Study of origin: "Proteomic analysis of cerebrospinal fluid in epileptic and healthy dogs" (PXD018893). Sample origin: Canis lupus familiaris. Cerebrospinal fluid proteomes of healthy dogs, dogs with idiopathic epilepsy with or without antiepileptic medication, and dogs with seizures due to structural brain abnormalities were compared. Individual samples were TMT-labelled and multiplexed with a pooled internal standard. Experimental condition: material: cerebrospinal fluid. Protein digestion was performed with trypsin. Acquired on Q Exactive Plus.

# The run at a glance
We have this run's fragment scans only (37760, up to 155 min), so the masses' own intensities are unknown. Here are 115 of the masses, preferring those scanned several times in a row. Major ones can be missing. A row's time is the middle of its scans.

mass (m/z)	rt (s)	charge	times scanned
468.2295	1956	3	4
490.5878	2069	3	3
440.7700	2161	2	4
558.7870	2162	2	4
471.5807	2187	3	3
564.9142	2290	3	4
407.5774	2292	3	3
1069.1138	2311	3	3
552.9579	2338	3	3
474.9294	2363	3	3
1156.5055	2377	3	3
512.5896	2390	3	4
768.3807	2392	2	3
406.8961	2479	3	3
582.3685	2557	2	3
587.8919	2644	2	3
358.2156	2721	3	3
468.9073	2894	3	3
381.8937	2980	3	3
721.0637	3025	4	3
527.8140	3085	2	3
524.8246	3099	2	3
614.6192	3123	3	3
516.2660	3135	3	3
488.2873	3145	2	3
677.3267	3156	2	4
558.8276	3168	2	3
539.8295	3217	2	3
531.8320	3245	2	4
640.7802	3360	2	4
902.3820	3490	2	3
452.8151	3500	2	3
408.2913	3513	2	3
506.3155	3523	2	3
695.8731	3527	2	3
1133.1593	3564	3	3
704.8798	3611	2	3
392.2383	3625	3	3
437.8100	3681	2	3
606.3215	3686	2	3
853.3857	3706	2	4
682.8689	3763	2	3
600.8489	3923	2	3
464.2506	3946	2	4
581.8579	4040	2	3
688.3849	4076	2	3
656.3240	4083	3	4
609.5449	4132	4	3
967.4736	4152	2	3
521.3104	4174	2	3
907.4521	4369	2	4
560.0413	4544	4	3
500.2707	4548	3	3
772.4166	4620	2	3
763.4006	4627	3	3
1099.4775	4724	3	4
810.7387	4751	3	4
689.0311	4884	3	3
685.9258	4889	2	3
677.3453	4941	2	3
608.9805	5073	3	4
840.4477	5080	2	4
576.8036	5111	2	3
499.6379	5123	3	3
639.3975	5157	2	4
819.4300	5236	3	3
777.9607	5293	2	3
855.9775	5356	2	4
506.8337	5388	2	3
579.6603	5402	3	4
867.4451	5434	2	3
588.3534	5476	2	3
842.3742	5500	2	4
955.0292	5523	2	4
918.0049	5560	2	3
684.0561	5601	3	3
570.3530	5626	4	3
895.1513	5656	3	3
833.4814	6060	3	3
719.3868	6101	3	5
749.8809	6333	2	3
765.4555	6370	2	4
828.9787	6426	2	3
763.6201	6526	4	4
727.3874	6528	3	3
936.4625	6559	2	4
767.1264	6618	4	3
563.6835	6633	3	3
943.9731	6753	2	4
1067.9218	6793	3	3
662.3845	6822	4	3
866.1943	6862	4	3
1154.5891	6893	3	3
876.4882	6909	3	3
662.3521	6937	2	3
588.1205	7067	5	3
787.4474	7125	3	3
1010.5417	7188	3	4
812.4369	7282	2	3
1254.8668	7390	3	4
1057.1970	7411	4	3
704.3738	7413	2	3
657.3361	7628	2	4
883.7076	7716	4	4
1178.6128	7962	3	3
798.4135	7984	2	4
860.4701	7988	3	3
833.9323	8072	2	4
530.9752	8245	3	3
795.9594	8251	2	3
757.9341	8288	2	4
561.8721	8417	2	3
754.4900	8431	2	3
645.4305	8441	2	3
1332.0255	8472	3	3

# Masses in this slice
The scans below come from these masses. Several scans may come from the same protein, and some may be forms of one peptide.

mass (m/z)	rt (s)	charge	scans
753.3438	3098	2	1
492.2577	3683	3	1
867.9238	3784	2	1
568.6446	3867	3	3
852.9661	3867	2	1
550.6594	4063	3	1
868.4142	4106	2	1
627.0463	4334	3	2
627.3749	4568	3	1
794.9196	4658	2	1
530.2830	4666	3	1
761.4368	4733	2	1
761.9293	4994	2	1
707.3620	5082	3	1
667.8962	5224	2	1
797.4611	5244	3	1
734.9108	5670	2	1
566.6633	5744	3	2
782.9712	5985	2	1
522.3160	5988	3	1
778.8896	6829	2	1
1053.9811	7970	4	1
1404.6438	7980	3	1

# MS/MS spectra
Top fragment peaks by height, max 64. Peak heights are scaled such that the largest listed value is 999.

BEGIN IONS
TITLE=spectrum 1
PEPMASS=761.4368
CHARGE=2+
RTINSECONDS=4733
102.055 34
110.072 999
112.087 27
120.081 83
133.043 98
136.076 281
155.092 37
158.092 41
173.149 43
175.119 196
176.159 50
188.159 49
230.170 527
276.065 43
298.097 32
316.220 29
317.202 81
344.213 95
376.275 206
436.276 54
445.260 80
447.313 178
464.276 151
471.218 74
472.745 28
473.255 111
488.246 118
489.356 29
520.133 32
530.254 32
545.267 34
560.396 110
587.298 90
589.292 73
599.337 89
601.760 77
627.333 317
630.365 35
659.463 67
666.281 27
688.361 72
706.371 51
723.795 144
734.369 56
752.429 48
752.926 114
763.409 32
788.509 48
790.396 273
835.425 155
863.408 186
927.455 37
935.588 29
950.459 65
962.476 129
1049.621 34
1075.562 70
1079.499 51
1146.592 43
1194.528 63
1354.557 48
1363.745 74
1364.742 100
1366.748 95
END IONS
Candidate: [TMT6plex]-NENFEVIAK[TMT6plex]
Conf.: 99%
Fragment assignments: 376.28 [y1], 447.31 [y2], 560.40 [y3], 659.46 [y4], 788.51 [y5], 1049.62 [y7], 344.21 [b1], 473.26 [b2], 587.30 [b3], 734.37 [b4], 863.41 [b5], 962.48 [b6], 1075.56 [b7], 1146.59 [b8], 316.22 [a1], 445.26 [a2], 706.37 [a4], 752.43 [prec-H2O^2], 752.93 [prec-NH3^2], 102.06 [imm E], 120.08 [imm F], 230.17 [cleaved tag]

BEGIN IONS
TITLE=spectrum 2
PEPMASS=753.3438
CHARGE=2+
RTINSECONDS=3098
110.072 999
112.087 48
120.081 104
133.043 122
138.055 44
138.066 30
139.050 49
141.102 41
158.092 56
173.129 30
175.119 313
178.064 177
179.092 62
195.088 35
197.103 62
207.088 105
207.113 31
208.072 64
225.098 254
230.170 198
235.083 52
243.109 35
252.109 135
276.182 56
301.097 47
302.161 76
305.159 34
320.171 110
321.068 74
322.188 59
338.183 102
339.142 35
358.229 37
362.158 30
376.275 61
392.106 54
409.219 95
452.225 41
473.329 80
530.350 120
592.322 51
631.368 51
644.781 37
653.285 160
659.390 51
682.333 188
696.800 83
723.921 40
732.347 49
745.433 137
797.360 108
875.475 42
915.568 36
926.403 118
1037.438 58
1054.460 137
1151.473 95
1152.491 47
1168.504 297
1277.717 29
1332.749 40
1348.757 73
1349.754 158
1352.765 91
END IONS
Candidate: ISHNQEDC[Carbamidomethyl]ISFR
Conf.: 99%
Fragment assignments: 175.12 [y1], 322.19 [y2], 409.22 [y3], 682.33 [y5], 797.36 [y6], 926.40 [y7], 1054.46 [y8], 1168.50 [y9], 653.29 [y10^2], 696.80 [y11^2], 338.18 [b3], 452.23 [b4], 158.09 [y1-NH3], 305.16 [y2-NH3], 1037.44 [y8-NH3], 1151.47 [y9-NH3], 320.17 [b3-H2O], 173.13 [a2], 197.10 [internal-SH-CO], 207.09 [internal-SH-H2O], 225.10 [internal-SH], 243.11 [internal-NQ], 252.11 [internal-HN], 339.14 [internal-SHN], 110.07 [imm H], 112.09 [imm R-NH3], 120.08 [imm F], 133.04 [imm C(cam)]

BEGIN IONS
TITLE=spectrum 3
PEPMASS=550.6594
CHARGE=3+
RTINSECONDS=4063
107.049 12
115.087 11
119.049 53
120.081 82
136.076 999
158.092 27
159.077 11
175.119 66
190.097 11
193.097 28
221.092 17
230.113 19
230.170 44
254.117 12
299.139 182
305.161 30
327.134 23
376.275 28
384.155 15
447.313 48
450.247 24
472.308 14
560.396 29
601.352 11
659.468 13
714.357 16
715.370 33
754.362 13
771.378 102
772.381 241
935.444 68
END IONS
Relative to scan 1, the neutral mass is about 128.10 Da heavier. Recurring here: that scan's y1, y2, y3 and y4. Moved by the same mass: scan 1's b1 to 472.31 (b2 here), b2 to 601.35 (b3 here).
Candidate: K[TMT6plex]NENFEVIAK[TMT6plex]
Conf.: 75%
Competing matches: [TMT6plex]-KNENFEVIAK[TMT6plex], probability 10%
Fragment assignments for the leading candidate: 376.28 [y1], 447.31 [y2], 560.40 [y3], 659.47 [y4], 472.31 [b2], 601.35 [b3], 120.08 [imm F], 230.17 [cleaved tag]

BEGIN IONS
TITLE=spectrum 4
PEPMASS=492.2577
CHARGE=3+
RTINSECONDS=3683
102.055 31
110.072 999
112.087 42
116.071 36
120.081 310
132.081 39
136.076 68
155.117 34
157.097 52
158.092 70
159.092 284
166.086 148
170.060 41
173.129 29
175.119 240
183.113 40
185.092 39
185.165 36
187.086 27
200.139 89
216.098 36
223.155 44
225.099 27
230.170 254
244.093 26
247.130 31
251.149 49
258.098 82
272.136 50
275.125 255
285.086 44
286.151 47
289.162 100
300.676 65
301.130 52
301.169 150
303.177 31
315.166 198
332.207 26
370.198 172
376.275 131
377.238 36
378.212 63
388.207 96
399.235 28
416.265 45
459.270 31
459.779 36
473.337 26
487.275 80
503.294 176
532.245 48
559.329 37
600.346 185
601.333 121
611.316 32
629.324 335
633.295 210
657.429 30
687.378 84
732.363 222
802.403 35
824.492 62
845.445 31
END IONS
Candidate: HHIVWDSPSLQR
Conf.: 99%
Fragment assignments: 175.12 [y1], 303.18 [y2], 416.27 [y3], 503.29 [y4], 600.35 [y5], 300.68 [y5^2], 687.38 [y6], 802.40 [y7], 275.13 [b2], 388.21 [b3], 487.28 [b4], 158.09 [y1-NH3], 286.15 [y2-NH3], 399.24 [y3-NH3], 370.20 [b3-H2O], 247.13 [a2], 157.10 [internal-SP-CO], 185.09 [internal-SP], 223.16 [internal-HI-CO], 251.15 [internal-HI], 110.07 [imm H], 112.09 [imm R-NH3], 159.09 [imm W]

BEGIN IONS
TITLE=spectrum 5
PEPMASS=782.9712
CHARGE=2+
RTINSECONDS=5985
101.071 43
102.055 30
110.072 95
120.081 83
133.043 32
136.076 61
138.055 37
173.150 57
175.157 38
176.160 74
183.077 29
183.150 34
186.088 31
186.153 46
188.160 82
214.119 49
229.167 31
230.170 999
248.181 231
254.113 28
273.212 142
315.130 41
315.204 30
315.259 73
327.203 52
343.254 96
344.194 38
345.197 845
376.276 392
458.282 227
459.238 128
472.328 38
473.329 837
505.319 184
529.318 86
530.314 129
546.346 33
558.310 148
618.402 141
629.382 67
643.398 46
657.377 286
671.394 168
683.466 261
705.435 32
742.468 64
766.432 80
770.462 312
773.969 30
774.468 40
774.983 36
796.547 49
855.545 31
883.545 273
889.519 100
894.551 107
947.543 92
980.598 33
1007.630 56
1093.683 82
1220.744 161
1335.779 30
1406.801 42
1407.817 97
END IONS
Candidate: [TMT6plex]-N[Deamidated]NVILYLEK[TMT6plex]
Conf.: 99%
Fragment assignments: 376.28 [y1], 505.32 [y2], 618.40 [y3], 894.55 [y5], 1007.63 [y6], 1220.74 [y8], 345.20 [b1], 459.24 [b2], 558.31 [b3], 671.39 [b4], 947.54 [b6], 530.31 [a3], 643.40 [a4], 773.97 [prec-H2O^2], 327.20 [internal-NVI], 102.06 [imm E], 136.08 [imm Y], 230.17 [cleaved tag], 774.47 [prec-H2O^2 isotope]

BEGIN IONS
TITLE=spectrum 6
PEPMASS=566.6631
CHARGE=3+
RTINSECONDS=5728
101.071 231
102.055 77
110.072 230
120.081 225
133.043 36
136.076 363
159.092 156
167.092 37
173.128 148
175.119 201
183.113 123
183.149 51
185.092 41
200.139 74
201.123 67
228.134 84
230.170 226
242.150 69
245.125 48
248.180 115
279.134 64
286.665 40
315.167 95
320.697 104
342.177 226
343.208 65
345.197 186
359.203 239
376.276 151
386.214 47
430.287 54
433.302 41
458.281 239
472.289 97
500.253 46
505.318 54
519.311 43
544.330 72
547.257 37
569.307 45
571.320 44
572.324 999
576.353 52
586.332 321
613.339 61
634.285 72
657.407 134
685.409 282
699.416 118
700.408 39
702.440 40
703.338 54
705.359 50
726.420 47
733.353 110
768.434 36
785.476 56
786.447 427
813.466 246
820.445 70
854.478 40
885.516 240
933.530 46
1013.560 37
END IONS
Candidate: [TMT6plex]-DLNLQVSINLPSR
Conf.: 99%
Fragment assignments: 175.12 [y1], 359.20 [y3], 472.29 [y4], 586.33 [y5], 699.42 [y6], 786.45 [y7], 885.52 [y8], 345.20 [b1], 458.28 [b2], 572.32 [b3], 685.41 [b4], 813.47 [b5], 245.13 [y2-NH3], 342.18 [y3-NH3], 228.13 [y4-NH3^2], 569.31 [y5-NH3], 768.43 [y7-H2O], 430.29 [a2], 544.33 [a3], 785.48 [a5], 173.13 [internal-SI-CO], 183.11 [internal-SI-H2O], 185.09 [internal-PS], 201.12 [internal-SI], 242.15 [internal-LQ], 315.17 [internal-QVS], 101.07 [imm Q], 230.17 [cleaved tag]

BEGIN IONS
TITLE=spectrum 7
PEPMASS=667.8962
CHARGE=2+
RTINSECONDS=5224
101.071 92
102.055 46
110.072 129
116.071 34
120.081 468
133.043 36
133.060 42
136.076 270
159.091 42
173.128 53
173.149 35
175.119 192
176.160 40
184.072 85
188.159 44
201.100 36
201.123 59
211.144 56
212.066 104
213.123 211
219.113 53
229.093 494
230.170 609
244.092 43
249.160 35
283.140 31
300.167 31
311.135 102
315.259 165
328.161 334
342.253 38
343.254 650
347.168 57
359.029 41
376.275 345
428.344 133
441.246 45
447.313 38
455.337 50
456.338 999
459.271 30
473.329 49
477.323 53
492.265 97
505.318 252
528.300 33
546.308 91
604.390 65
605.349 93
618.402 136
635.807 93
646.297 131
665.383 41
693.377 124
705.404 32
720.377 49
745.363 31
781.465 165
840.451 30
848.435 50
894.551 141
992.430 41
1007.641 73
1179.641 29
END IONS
Against scan 5, this peptide measures about 230.15 Da lighter. The peaks in common include scan 5's y1, y2, y3, y5 and y6. Shifted by that mass: scan 5's b2 to 229.09, b3 to 328.16, b4 to 441.25.
Candidate: NNVILYLEK[TMT6plex]
Conf.: 99%
Fragment assignments: 376.28 [y1], 505.32 [y2], 618.40 [y3], 781.47 [y4], 894.55 [y5], 1007.64 [y6], 229.09 [b2], 328.16 [b3], 441.25 [b4], 212.07 [b2-NH3], 311.14 [b3-NH3], 201.10 [a2], 300.17 [a3], 102.06 [imm E], 136.08 [imm Y], 230.17 [cleaved tag]

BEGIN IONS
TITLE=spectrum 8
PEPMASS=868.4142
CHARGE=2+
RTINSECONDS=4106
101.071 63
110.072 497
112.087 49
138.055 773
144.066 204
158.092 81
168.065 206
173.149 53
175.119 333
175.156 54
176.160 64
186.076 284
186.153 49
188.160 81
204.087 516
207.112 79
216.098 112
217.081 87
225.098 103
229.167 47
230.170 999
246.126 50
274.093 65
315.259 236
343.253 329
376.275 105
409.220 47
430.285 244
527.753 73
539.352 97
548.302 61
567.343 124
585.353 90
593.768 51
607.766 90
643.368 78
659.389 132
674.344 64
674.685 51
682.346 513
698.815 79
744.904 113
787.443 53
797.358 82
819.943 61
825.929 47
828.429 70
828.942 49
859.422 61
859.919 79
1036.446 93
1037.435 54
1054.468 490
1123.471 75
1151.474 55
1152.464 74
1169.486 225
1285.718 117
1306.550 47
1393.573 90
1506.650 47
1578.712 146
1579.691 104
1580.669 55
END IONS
Against scan 2, the neutral mass is about 230.14 Da heavier. The peaks in common include that scan's y1, y3, y6 and y8.
Candidate: [TMT6plex]-ISHN[Deamidated]QEDC[Carbamidomethyl]ISFR
Conf.: 99%
Fragment assignments: 175.12 [y1], 409.22 [y3], 797.36 [y6], 1054.47 [y8], 1169.49 [y9], 1306.55 [y10], 1393.57 [y11], 343.25 [b1], 430.29 [b2], 567.34 [b3], 527.75 [b7^2], 607.77 [b8^2], 158.09 [y1-NH3], 1036.45 [y8-H2O], 1037.44 [y8-NH3], 1151.47 [y9-H2O], 1152.46 [y9-NH3], 698.82 [b10-H2O^2], 315.26 [a1], 539.35 [a3], 225.10 [internal-SH], 101.07 [imm Q], 110.07 [imm H], 112.09 [imm R-NH3], 230.17 [cleaved tag]

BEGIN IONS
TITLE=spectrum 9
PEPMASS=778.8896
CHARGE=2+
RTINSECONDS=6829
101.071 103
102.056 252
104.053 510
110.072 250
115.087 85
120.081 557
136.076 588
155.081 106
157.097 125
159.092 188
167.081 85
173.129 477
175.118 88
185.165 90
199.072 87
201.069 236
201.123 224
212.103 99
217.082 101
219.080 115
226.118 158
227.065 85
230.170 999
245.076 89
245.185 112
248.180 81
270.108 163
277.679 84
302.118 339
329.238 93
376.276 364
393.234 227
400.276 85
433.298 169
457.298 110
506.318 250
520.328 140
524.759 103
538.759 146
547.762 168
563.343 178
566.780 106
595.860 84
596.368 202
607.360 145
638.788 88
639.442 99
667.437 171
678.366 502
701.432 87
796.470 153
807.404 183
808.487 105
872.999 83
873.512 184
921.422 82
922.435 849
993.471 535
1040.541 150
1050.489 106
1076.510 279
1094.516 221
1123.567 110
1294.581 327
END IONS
Candidate: [TMT6plex]-YLGDEDATMSIL
Conf.: 99%
Fragment assignments: 245.19 [y2], 393.23 [b1], 506.32 [b2], 563.34 [b3], 678.37 [b4], 807.40 [b5], 922.44 [b6], 993.47 [b7], 1094.52 [b8], 1076.51 [b8-H2O], 1294.58 [b10-H2O], 102.06 [imm E], 104.05 [imm M], 136.08 [imm Y], 230.17 [cleaved tag]

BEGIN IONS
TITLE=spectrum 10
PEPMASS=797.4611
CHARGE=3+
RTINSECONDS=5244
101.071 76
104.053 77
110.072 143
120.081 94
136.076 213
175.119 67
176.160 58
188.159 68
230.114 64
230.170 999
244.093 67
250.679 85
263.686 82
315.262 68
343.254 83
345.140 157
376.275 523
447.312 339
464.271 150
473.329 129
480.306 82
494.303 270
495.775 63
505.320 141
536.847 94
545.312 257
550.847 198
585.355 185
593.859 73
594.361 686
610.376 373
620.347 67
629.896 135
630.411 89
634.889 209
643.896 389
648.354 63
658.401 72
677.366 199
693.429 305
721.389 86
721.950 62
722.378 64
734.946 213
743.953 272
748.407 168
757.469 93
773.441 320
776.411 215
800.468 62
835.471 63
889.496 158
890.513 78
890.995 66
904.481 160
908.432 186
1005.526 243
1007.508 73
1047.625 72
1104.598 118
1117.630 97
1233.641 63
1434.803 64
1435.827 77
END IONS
Candidate: [TMT6plex]-GK[TMT6plex]GQGTLSVVTMYYAK[TMT6plex]
Conf.: 99%
Fragment assignments: 376.28 [y1], 447.31 [y2], 610.38 [y3], 773.44 [y4], 904.48 [y5], 1005.53 [y6], 1104.60 [y7], 494.30 [b6^2], 550.85 [b7^2], 594.36 [b8^2], 643.90 [b9^2], 693.43 [b10^2], 743.95 [b11^2], 585.36 [b8-H2O^2], 634.89 [b9-H2O^2], 734.95 [b11-H2O^2], 800.47 [b12-H2O^2], 101.07 [imm Q], 104.05 [imm M], 136.08 [imm Y], 230.17 [cleaved tag]
Likely interfering peptide: [TMT6plex]-LSDIVIGQC[Carbamidomethyl]K[TMT6plex] (2+, m/z 795.97): 545.31 [b3], 658.40 [b4], 721.39 [y4], 757.47 [b5]

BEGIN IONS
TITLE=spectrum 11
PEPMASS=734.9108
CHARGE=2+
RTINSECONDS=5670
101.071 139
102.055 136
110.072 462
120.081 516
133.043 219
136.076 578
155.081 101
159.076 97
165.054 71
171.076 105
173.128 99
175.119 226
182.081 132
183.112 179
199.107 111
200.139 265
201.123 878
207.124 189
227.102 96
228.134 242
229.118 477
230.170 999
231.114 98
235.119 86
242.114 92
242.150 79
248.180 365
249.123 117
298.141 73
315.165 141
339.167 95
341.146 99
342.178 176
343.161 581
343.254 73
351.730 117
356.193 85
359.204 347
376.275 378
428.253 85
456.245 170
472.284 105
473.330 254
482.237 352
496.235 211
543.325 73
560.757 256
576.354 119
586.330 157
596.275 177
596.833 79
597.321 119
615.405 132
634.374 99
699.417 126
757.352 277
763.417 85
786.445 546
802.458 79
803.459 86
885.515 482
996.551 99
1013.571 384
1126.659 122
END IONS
Compared with scan 6, the neutral mass is about 229.16 Da lighter. Shared peaks include scan 6's y1, y3, y4, y5, y6, y7 and y8. Moved by the same mass: that scan's b2 to 229.12, b3 to 343.16, b4 to 456.25.
Candidate: DLNLQVSINLPSR
Conf.: 99%
Fragment assignments: 175.12 [y1], 359.20 [y3], 472.28 [y4], 586.33 [y5], 699.42 [y6], 786.45 [y7], 885.52 [y8], 1013.57 [y9], 1126.66 [y10], 229.12 [b2], 343.16 [b3], 456.25 [b4], 342.18 [y3-NH3], 996.55 [y9-NH3], 201.12 [a2], 315.17 [a3], 428.25 [a4], 356.19 [internal-NLQ], 101.07 [imm Q]

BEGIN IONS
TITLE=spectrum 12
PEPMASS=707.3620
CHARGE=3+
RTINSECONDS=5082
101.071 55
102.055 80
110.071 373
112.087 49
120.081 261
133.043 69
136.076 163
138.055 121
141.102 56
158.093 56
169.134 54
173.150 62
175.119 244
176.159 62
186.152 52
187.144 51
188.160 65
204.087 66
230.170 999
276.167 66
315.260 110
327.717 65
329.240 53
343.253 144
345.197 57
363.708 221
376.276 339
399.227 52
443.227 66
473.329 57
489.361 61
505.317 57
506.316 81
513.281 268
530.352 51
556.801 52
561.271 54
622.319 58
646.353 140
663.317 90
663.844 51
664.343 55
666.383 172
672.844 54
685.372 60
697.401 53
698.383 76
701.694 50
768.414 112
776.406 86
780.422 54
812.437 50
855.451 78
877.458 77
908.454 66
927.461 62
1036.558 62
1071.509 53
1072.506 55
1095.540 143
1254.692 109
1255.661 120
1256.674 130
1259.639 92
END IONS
Candidate: [TMT6plex]-RPQDALN[Deamidated]SMTLNIC[Carbamidomethyl]TR
Conf.: 98%
Fragment assignments: 175.12 [y1], 276.17 [y2], 663.32 [y5], 776.41 [y6], 877.46 [y7], 1095.54 [y9], 363.71 [b4^2], 399.23 [b5^2], 513.28 [b7^2], 556.80 [b8^2], 622.32 [b9^2], 672.84 [b10^2], 158.09 [y1-NH3], 780.42 [b5-NH3], 663.84 [b10-H2O^2], 701.69 [prec-NH3^3], 101.07 [imm Q], 112.09 [imm R-NH3], 133.04 [imm C(cam)], 230.17 [cleaved tag], 664.34 [b10-H2O^2 isotope]

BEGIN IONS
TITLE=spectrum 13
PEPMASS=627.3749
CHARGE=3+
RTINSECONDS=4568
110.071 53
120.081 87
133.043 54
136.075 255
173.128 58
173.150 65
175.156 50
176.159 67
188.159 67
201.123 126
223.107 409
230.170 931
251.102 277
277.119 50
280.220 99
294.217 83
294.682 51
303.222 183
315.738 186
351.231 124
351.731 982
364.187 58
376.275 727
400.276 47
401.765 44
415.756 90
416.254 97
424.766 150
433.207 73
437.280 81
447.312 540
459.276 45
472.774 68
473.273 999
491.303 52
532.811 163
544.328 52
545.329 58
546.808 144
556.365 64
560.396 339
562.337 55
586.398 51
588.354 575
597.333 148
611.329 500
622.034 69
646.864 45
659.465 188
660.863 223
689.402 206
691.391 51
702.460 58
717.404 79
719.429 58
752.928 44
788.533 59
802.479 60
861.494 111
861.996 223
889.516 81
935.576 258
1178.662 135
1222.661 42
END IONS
Relative to scan 1, this peptide measures about 358.24 Da heavier. Recurring here: scan 1's y1, y2, y3 and y4. Shifted by that mass: that scan's b1 to 702.46 (b2 here).
Candidate: [TMT6plex]-K[TMT6plex]N[Deamidated]ENFEVIAK[TMT6plex]
Conf.: 99%
Fragment assignments: 376.28 [y1], 447.31 [y2], 560.40 [y3], 659.47 [y4], 935.58 [y6], 1178.66 [y8], 294.22 [b1^2], 702.46 [b2], 351.73 [b2^2], 416.25 [b3^2], 473.27 [b4^2], 546.81 [b5^2], 611.33 [b6^2], 660.86 [b7^2], 717.40 [b8^2], 752.93 [b9^2], 277.12 [internal-FE], 120.08 [imm F], 230.17 [cleaved tag]

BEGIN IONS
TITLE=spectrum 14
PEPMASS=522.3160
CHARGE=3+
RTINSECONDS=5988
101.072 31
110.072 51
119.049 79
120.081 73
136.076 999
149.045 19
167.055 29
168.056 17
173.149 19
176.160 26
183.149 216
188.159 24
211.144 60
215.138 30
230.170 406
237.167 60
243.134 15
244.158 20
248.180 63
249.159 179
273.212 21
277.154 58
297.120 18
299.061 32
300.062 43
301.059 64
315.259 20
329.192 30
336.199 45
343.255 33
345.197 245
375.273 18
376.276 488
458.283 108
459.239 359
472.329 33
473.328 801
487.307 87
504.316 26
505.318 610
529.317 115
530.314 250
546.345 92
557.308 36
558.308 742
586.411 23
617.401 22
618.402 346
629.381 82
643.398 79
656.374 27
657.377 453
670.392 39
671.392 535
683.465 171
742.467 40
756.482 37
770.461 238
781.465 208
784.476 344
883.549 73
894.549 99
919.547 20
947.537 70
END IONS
Same neutral mass as scan 5, in a different charge state and at about the same time. The peaks in common include that scan's b2, b3, b4, b6, y1, y2, y3 and y5.
Candidate: [TMT6plex]-N[Deamidated]NVILYLEK[TMT6plex]
Conf.: 98%
Fragment assignments: 376.28 [y1], 505.32 [y2], 618.40 [y3], 781.47 [y4], 894.55 [y5], 504.32 [y6^2], 345.20 [b1], 459.24 [b2], 558.31 [b3], 671.39 [b4], 784.48 [b5], 947.54 [b6], 487.31 [y2-H2O], 244.16 [y2-H2O^2], 530.31 [a3], 643.40 [a4], 756.48 [a5], 919.55 [a6], 215.14 [internal-LE-CO], 243.13 [internal-LE], 249.16 [internal-LY-CO], 277.15 [internal-LY], 136.08 [imm Y], 230.17 [cleaved tag]

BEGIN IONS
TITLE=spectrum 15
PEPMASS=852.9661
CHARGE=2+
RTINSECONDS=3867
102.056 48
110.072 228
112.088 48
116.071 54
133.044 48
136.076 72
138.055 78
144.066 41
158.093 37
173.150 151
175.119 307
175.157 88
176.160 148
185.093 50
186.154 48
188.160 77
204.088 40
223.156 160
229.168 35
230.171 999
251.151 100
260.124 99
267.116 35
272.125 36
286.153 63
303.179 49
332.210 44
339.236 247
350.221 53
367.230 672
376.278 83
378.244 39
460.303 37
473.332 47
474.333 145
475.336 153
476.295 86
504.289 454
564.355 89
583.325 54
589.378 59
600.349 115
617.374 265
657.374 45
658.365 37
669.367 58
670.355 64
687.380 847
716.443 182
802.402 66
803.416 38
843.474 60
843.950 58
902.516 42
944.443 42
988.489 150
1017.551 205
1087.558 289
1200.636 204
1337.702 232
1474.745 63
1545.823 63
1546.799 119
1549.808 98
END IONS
Candidate: [TMT6plex]-HHIVWDSPSLQR with an M+1 precursor
Conf.: 99%
Fragment assignments: 175.12 [y1], 303.18 [y2], 600.35 [y5], 687.38 [y6], 802.40 [y7], 988.49 [y8], 1087.56 [y9], 1200.64 [y10], 1337.70 [y11], 367.23 [b1], 504.29 [b2], 617.37 [b3], 716.44 [b4], 902.52 [b5], 1017.55 [b6], 158.09 [y1-NH3], 286.15 [y2-NH3], 583.33 [y5-NH3], 669.37 [y6-H2O], 670.36 [y6-NH3], 339.24 [a1], 476.30 [a2], 589.38 [a3], 843.95 [prec-NH3^2], 185.09 [internal-SP], 223.16 [internal-HI-CO], 251.15 [internal-HI], 272.13 [internal-SPS], 350.22 [internal-HIV], 110.07 [imm H], 112.09 [imm R-NH3], 230.17 [cleaved tag]

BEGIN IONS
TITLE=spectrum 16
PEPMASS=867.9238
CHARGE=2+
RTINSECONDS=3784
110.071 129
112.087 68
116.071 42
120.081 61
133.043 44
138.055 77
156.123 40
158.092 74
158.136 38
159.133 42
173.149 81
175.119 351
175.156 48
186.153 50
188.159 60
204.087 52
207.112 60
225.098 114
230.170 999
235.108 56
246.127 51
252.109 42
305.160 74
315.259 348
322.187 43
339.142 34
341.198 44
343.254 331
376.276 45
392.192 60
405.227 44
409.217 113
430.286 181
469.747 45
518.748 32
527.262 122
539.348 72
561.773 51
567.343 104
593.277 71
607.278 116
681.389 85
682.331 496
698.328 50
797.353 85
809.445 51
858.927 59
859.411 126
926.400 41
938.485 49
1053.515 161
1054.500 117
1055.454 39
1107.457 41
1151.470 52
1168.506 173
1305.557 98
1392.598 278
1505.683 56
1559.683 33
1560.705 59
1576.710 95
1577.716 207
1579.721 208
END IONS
Against scan 2, the neutral mass is about 229.16 Da heavier. Recurring here: scan 2's y1, y2, y3, y5, y6, y7 and y9. Moved by the same mass: scan 2's b3 to 567.34, b4 to 681.39.
Candidate: [TMT6plex]-ISHNQEDC[Carbamidomethyl]ISFR
Conf.: 99%
Fragment assignments: 175.12 [y1], 322.19 [y2], 409.22 [y3], 682.33 [y5], 797.35 [y6], 926.40 [y7], 1168.51 [y9], 1305.56 [y10], 1392.60 [y11], 343.25 [b1], 430.29 [b2], 567.34 [b3], 681.39 [b4], 809.45 [b5], 938.49 [b6], 469.75 [b6^2], 1053.52 [b7], 527.26 [b7^2], 607.28 [b8^2], 158.09 [y1-NH3], 305.16 [y2-NH3], 392.19 [y3-NH3], 1151.47 [y9-NH3], 518.75 [b7-NH3^2], 698.33 [b10-H2O^2], 315.26 [a1], 539.35 [a3], 858.93 [prec-H2O^2], 859.41 [prec-NH3^2], 207.11 [internal-SF-CO], 225.10 [internal-SH], 235.11 [internal-SF], 252.11 [internal-HN], 339.14 [internal-SHN], 110.07 [imm H], 112.09 [imm R-NH3], 120.08 [imm F], 133.04 [imm C(cam)], 230.17 [cleaved tag]

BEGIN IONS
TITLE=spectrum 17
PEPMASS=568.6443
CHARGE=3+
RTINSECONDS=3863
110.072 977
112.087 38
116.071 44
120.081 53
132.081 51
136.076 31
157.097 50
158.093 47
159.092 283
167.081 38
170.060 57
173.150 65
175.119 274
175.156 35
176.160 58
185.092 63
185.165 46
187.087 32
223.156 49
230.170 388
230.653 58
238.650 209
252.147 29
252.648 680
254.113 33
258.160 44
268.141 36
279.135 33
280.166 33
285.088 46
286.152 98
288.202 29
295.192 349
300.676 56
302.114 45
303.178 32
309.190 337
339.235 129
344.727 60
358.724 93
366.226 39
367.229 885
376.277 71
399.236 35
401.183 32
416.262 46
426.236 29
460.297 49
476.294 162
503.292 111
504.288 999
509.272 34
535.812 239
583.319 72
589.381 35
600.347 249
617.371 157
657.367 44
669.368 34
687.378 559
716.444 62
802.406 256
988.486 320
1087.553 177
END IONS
Against scan 4, this peptide measures about 229.16 Da heavier. The peaks in common include that scan's y1, y2, y3, y4, y5, y5^2, y6 and y7. Moved by the same mass: scan 4's b2 to 504.29, b3 to 617.37, b4 to 716.44.
Candidate: [TMT6plex]-HHIVWDSPSLQR
Conf.: 99%
Fragment assignments: 175.12 [y1], 303.18 [y2], 416.26 [y3], 503.29 [y4], 600.35 [y5], 300.68 [y5^2], 687.38 [y6], 802.41 [y7], 988.49 [y8], 1087.55 [y9], 367.23 [b1], 504.29 [b2], 252.65 [b2^2], 617.37 [b3], 309.19 [b3^2], 716.44 [b4], 358.72 [b4^2], 509.27 [b6^2], 158.09 [y1-NH3], 286.15 [y2-NH3], 399.24 [y3-NH3], 583.32 [y5-NH3], 669.37 [y6-H2O], 339.24 [a1], 476.29 [a2], 589.38 [a3], 157.10 [internal-SP-CO], 167.08 [internal-SP-H2O], 185.09 [internal-SP], 302.11 [internal-WD], 401.18 [internal-VWD], 426.24 [internal-PSLQ], 110.07 [imm H], 112.09 [imm R-NH3], 159.09 [imm W], 230.17 [cleaved tag]

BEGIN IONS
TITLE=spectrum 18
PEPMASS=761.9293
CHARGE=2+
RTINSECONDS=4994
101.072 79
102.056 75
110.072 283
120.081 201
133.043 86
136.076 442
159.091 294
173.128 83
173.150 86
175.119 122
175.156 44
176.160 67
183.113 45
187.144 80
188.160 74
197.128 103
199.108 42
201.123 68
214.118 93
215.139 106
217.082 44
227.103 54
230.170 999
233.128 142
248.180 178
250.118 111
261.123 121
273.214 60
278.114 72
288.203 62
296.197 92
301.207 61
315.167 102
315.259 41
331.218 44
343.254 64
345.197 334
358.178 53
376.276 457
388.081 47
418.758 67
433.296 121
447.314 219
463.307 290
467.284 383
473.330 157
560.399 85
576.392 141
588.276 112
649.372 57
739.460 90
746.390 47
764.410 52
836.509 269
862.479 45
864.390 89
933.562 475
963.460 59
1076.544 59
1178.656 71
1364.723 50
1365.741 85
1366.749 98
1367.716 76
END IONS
Compared with scan 1, the neutral mass is about 0.99 Da heavier. The peaks in common include scan 1's y1, y2 and y3. Shifted by that mass: scan 1's b1 to 345.20, b3 to 588.28, b5 to 864.39, b6 to 963.46, b7 to 1076.54.
Candidate: [TMT6plex]-N[Deamidated]ENFEVIAK[TMT6plex]
Conf.: 99%
Fragment assignments: 376.28 [y1], 447.31 [y2], 560.40 [y3], 1178.66 [y8], 345.20 [b1], 588.28 [b3], 864.39 [b5], 963.46 [b6], 1076.54 [b7], 102.06 [imm E], 120.08 [imm F], 230.17 [cleaved tag]

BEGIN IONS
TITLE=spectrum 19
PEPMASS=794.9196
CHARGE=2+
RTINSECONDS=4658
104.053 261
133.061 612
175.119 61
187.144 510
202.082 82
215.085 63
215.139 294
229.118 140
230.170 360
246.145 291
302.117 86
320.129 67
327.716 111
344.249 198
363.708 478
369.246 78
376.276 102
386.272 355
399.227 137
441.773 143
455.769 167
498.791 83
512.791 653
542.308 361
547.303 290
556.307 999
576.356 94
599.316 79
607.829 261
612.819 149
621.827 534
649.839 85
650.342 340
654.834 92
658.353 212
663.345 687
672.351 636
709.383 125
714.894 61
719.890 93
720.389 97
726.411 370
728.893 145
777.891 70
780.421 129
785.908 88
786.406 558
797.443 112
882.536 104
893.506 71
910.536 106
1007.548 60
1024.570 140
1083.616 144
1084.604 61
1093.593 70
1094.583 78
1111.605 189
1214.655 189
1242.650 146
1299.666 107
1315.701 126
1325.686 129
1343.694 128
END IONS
Candidate: [TMT6plex]-RPQDALNSMTLN
Conf.: 99%
Fragment assignments: 133.06 [y1], 246.15 [y2], 386.27 [b1], 726.41 [b4], 797.44 [b5], 910.54 [b6], 455.77 [b6^2], 1024.57 [b7], 512.79 [b7^2], 1111.61 [b8], 556.31 [b8^2], 1242.65 [b9], 621.83 [b9^2], 1343.69 [b10], 672.35 [b10^2], 728.89 [b11^2], 229.12 [y2-NH3], 709.38 [b4-NH3], 780.42 [b5-NH3], 893.51 [b6-NH3], 1007.55 [b7-NH3], 1093.59 [b8-H2O], 1094.58 [b8-NH3], 547.30 [b8-H2O^2], 612.82 [b9-H2O^2], 1325.69 [b10-H2O], 663.35 [b10-H2O^2], 719.89 [b11-H2O^2], 882.54 [a6], 1083.62 [a8], 1214.66 [a9], 1315.70 [a10], 785.91 [prec-H2O^2], 786.41 [prec-NH3^2], 187.14 [internal-TL-CO], 202.08 [internal-NS], 215.14 [internal-TL], 302.12 [internal-SMT-H2O], 320.13 [internal-SMT], 104.05 [imm M], 230.17 [cleaved tag], 720.39 [b11-H2O^2 isotope]

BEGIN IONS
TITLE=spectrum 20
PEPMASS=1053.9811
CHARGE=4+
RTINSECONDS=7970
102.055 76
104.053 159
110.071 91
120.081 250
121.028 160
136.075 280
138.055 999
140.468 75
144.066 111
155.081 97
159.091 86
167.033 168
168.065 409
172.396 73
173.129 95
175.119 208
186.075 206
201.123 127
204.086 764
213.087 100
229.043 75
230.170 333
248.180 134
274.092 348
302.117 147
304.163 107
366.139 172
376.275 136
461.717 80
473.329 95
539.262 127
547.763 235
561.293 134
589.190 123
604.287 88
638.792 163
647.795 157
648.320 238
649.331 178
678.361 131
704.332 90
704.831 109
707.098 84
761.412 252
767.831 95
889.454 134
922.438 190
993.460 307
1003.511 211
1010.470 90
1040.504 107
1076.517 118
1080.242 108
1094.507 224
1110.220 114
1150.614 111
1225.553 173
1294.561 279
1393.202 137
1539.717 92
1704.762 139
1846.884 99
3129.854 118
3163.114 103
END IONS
Candidate: [TMT6plex]-YLGDEDATMSILDISMMTGFSPDTC[Carbamidomethyl]DLNQLSSGIER with an M+1 precursor
Conf.: 85%
Competing matches: none of these, probability 15%
Fragment assignments: 175.12 [y1], 304.16 [y2], 561.29 [y5], 648.32 [y6], 761.41 [y7], 889.45 [y8], 1003.51 [y9], 1704.76 [y15], 678.36 [b4], 922.44 [b6], 993.46 [b7], 1094.51 [b8], 1225.55 [b9], 1076.52 [b8-H2O], 1294.56 [b10-H2O], 589.19 [internal-PDTC[Carbamidomethyl]D], 102.06 [imm E], 104.05 [imm M], 120.08 [imm F], 136.08 [imm Y], 230.17 [cleaved tag]

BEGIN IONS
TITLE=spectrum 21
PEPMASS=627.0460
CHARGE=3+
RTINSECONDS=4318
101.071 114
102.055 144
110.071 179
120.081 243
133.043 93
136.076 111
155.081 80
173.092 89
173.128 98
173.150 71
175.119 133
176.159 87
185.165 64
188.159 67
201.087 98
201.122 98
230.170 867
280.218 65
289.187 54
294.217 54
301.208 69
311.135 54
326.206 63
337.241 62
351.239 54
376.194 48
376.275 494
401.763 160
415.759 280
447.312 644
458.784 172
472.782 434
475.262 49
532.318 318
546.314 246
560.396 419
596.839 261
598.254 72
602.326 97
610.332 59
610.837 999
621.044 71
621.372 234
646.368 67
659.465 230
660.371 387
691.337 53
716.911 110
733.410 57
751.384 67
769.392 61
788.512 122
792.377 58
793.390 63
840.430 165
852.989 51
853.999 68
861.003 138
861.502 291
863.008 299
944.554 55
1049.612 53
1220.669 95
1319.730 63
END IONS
Compared with scan 13, this peptide measures about 0.99 Da lighter. Shared peaks include scan 13's b1^2, y1, y2, y3 and y4. Moved by the same mass, divided by the ion's charge: that scan's b2^2 to 351.24, b3^2 to 415.76, b4^2 to 472.78, b5^2 to 546.31, b6^2 to 610.84.
Candidate: [TMT6plex]-K[TMT6plex]NENFEVIAK[TMT6plex]
Conf.: 99%
Fragment assignments: 376.28 [y1], 447.31 [y2], 560.40 [y3], 659.47 [y4], 788.51 [y5], 1049.61 [y7], 294.22 [b1^2], 351.24 [b2^2], 415.76 [b3^2], 944.55 [b4], 472.78 [b4^2], 546.31 [b5^2], 1220.67 [b6], 610.84 [b6^2], 1319.73 [b7], 660.37 [b7^2], 716.91 [b8^2], 602.33 [b6-NH3^2], 621.04 [prec-H2O^3], 621.37 [prec-NH3^3], 102.06 [imm E], 120.08 [imm F], 230.17 [cleaved tag]

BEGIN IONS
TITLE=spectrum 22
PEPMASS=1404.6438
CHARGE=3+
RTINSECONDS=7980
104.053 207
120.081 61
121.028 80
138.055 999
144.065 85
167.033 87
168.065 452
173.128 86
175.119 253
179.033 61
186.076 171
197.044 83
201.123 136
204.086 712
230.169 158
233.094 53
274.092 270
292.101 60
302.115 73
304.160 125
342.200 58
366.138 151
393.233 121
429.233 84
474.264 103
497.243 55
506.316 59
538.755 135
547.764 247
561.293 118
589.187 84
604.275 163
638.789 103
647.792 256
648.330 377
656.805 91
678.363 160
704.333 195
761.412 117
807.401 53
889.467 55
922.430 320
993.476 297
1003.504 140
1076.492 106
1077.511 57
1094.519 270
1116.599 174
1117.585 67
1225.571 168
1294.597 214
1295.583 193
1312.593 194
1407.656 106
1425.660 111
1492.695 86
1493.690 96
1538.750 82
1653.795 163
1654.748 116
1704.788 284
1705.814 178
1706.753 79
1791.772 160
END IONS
Relative to scan 9, the neutral mass is about 2655.14 Da heavier. Shared peaks include scan 9's b1, b2, b4, b5, b6, b7 and b8.
Candidate: [TMT6plex]-YLGDEDATMSILDISMMTGFSPDTC[Carbamidomethyl]DLNQLSSGIER
Conf.: 99%
Fragment assignments: 175.12 [y1], 304.16 [y2], 474.26 [y4], 561.29 [y5], 648.33 [y6], 761.41 [y7], 889.47 [y8], 1003.50 [y9], 1116.60 [y10], 1492.70 [y13], 1704.79 [y15], 393.23 [b1], 506.32 [b2], 678.36 [b4], 807.40 [b5], 922.43 [b6], 993.48 [b7], 1094.52 [b8], 1225.57 [b9], 1312.59 [b10], 1425.66 [b11], 1538.75 [b12], 1653.80 [b13], 1076.49 [b8-H2O], 1294.60 [b10-H2O], 1407.66 [b11-H2O], 173.13 [internal-SI-CO], 201.12 [internal-SI], 233.09 [internal-TM], 342.20 [internal-ILD], 429.23 [internal-SILD], 589.19 [internal-PDTC[Carbamidomethyl]D], 104.05 [imm M], 120.08 [imm F], 230.17 [cleaved tag], 1493.69 [y13 isotope]

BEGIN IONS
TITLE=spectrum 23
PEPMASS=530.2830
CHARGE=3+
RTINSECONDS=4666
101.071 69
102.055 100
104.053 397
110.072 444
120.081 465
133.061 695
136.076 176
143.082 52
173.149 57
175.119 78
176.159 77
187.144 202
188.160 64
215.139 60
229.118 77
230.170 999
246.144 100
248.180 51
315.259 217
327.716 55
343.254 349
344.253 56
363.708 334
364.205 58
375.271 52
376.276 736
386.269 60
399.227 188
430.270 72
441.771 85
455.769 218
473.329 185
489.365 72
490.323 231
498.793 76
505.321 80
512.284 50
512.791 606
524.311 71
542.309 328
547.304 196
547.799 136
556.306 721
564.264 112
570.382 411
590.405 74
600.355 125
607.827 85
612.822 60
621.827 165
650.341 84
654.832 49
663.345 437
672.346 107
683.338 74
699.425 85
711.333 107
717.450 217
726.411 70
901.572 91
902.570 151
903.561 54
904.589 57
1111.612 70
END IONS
Same neutral mass as scan 19, at another charge and at about the same time. The peaks in common include that scan's b6^2, b7^2, b8, b8^2, b9^2, b10^2, y1 and y2.
Candidate: [TMT6plex]-RPQDALNSMTLN
Conf.: 99%
Fragment assignments: 133.06 [y1], 246.14 [y2], 386.27 [b1], 726.41 [b4], 363.71 [b4^2], 399.23 [b5^2], 455.77 [b6^2], 512.79 [b7^2], 1111.61 [b8], 556.31 [b8^2], 621.83 [b9^2], 672.35 [b10^2], 229.12 [y2-NH3], 547.30 [b8-H2O^2], 612.82 [b9-H2O^2], 663.35 [b10-H2O^2], 101.07 [imm Q], 104.05 [imm M], 230.17 [cleaved tag]

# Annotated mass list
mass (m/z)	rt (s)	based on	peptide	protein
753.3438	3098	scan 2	ISHNQEDC[Carbamidomethyl]ISFR	Complement C3 (A0A8C0NYP3)
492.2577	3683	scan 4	HHIVWDSPSLQR	Complement C3 (A0A8C0NYP3)
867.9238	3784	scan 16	[TMT6plex]-ISHNQEDC[Carbamidomethyl]ISFR	Complement C3 (A0A8C0NYP3)
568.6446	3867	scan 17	[TMT6plex]-HHIVWDSPSLQR	Complement C3 (A0A8C0NYP3)
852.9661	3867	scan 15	[TMT6plex]-HHIVWDSPSLQR with an M+1 precursor	Complement C3 (A0A8C0NYP3)
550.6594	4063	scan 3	K[TMT6plex]NENFEVIAK[TMT6plex] (site uncertain)	Complement C3 (A0A8C0NYP3)
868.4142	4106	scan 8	[TMT6plex]-ISHN[Deamidated]QEDC[Carbamidomethyl]ISFR	Complement C3 (A0A8C0NYP3)
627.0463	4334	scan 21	[TMT6plex]-K[TMT6plex]NENFEVIAK[TMT6plex]	Complement C3 (A0A8C0NYP3)
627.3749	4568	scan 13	[TMT6plex]-K[TMT6plex]N[Deamidated]ENFEVIAK[TMT6plex]	Complement C3 (A0A8C0NYP3)
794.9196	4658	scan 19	[TMT6plex]-RPQDALNSMTLN	Complement C3 (A0A8C0NYP3)
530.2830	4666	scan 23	[TMT6plex]-RPQDALNSMTLN	Complement C3 (A0A8C0NYP3)
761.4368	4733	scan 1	[TMT6plex]-NENFEVIAK[TMT6plex]	Complement C3 (A0A8C0NYP3)
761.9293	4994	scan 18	[TMT6plex]-N[Deamidated]ENFEVIAK[TMT6plex]	Complement C3 (A0A8C0NYP3)
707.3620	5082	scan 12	[TMT6plex]-RPQDALN[Deamidated]SMTLNIC[Carbamidomethyl]TR	Complement C3 (A0A8C0NYP3)
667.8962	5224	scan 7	NNVILYLEK[TMT6plex]	Complement C3 (A0A8C0NYP3)
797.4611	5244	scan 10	[TMT6plex]-GK[TMT6plex]GQGTLSVVTMYYAK[TMT6plex]	Complement C3 (A0A8C0NYP3)
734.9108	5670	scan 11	DLNLQVSINLPSR	Complement C3 (A0A8C0NYP3)
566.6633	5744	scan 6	[TMT6plex]-DLNLQVSINLPSR	Complement C3 (A0A8C0NYP3)
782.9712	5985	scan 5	[TMT6plex]-N[Deamidated]NVILYLEK[TMT6plex]	Complement C3 (A0A8C0NYP3)
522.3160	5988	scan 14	[TMT6plex]-N[Deamidated]NVILYLEK[TMT6plex]	Complement C3 (A0A8C0NYP3)
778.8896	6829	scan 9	[TMT6plex]-YLGDEDATMSIL	Complement C3 (A0A8C0NYP3)
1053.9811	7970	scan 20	[TMT6plex]-YLGDEDATMSILDISMMTGFSPDTC[Carbamidomethyl]DLNQLSSGIER with an M+1 precursor	Complement C3 (A0A8C0NYP3)
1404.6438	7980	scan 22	[TMT6plex]-YLGDEDATMSILDISMMTGFSPDTC[Carbamidomethyl]DLNQLSSGIER	Complement C3 (A0A8C0NYP3)

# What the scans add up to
- Scans 1, 2, 3, 4, 5, 6, 7, 8, 9, 10, 11, 12, 13, 14, 15, 16, 17, 18, 19, 20, 21, 22 and 23: 11 peptides of Complement C3 (C3, A0A8C0NYP3). These scans cover residues 1341-1353, 1359-1370, 1376-1401, 1426-1477 and 1492-1512 of its 1713 residues.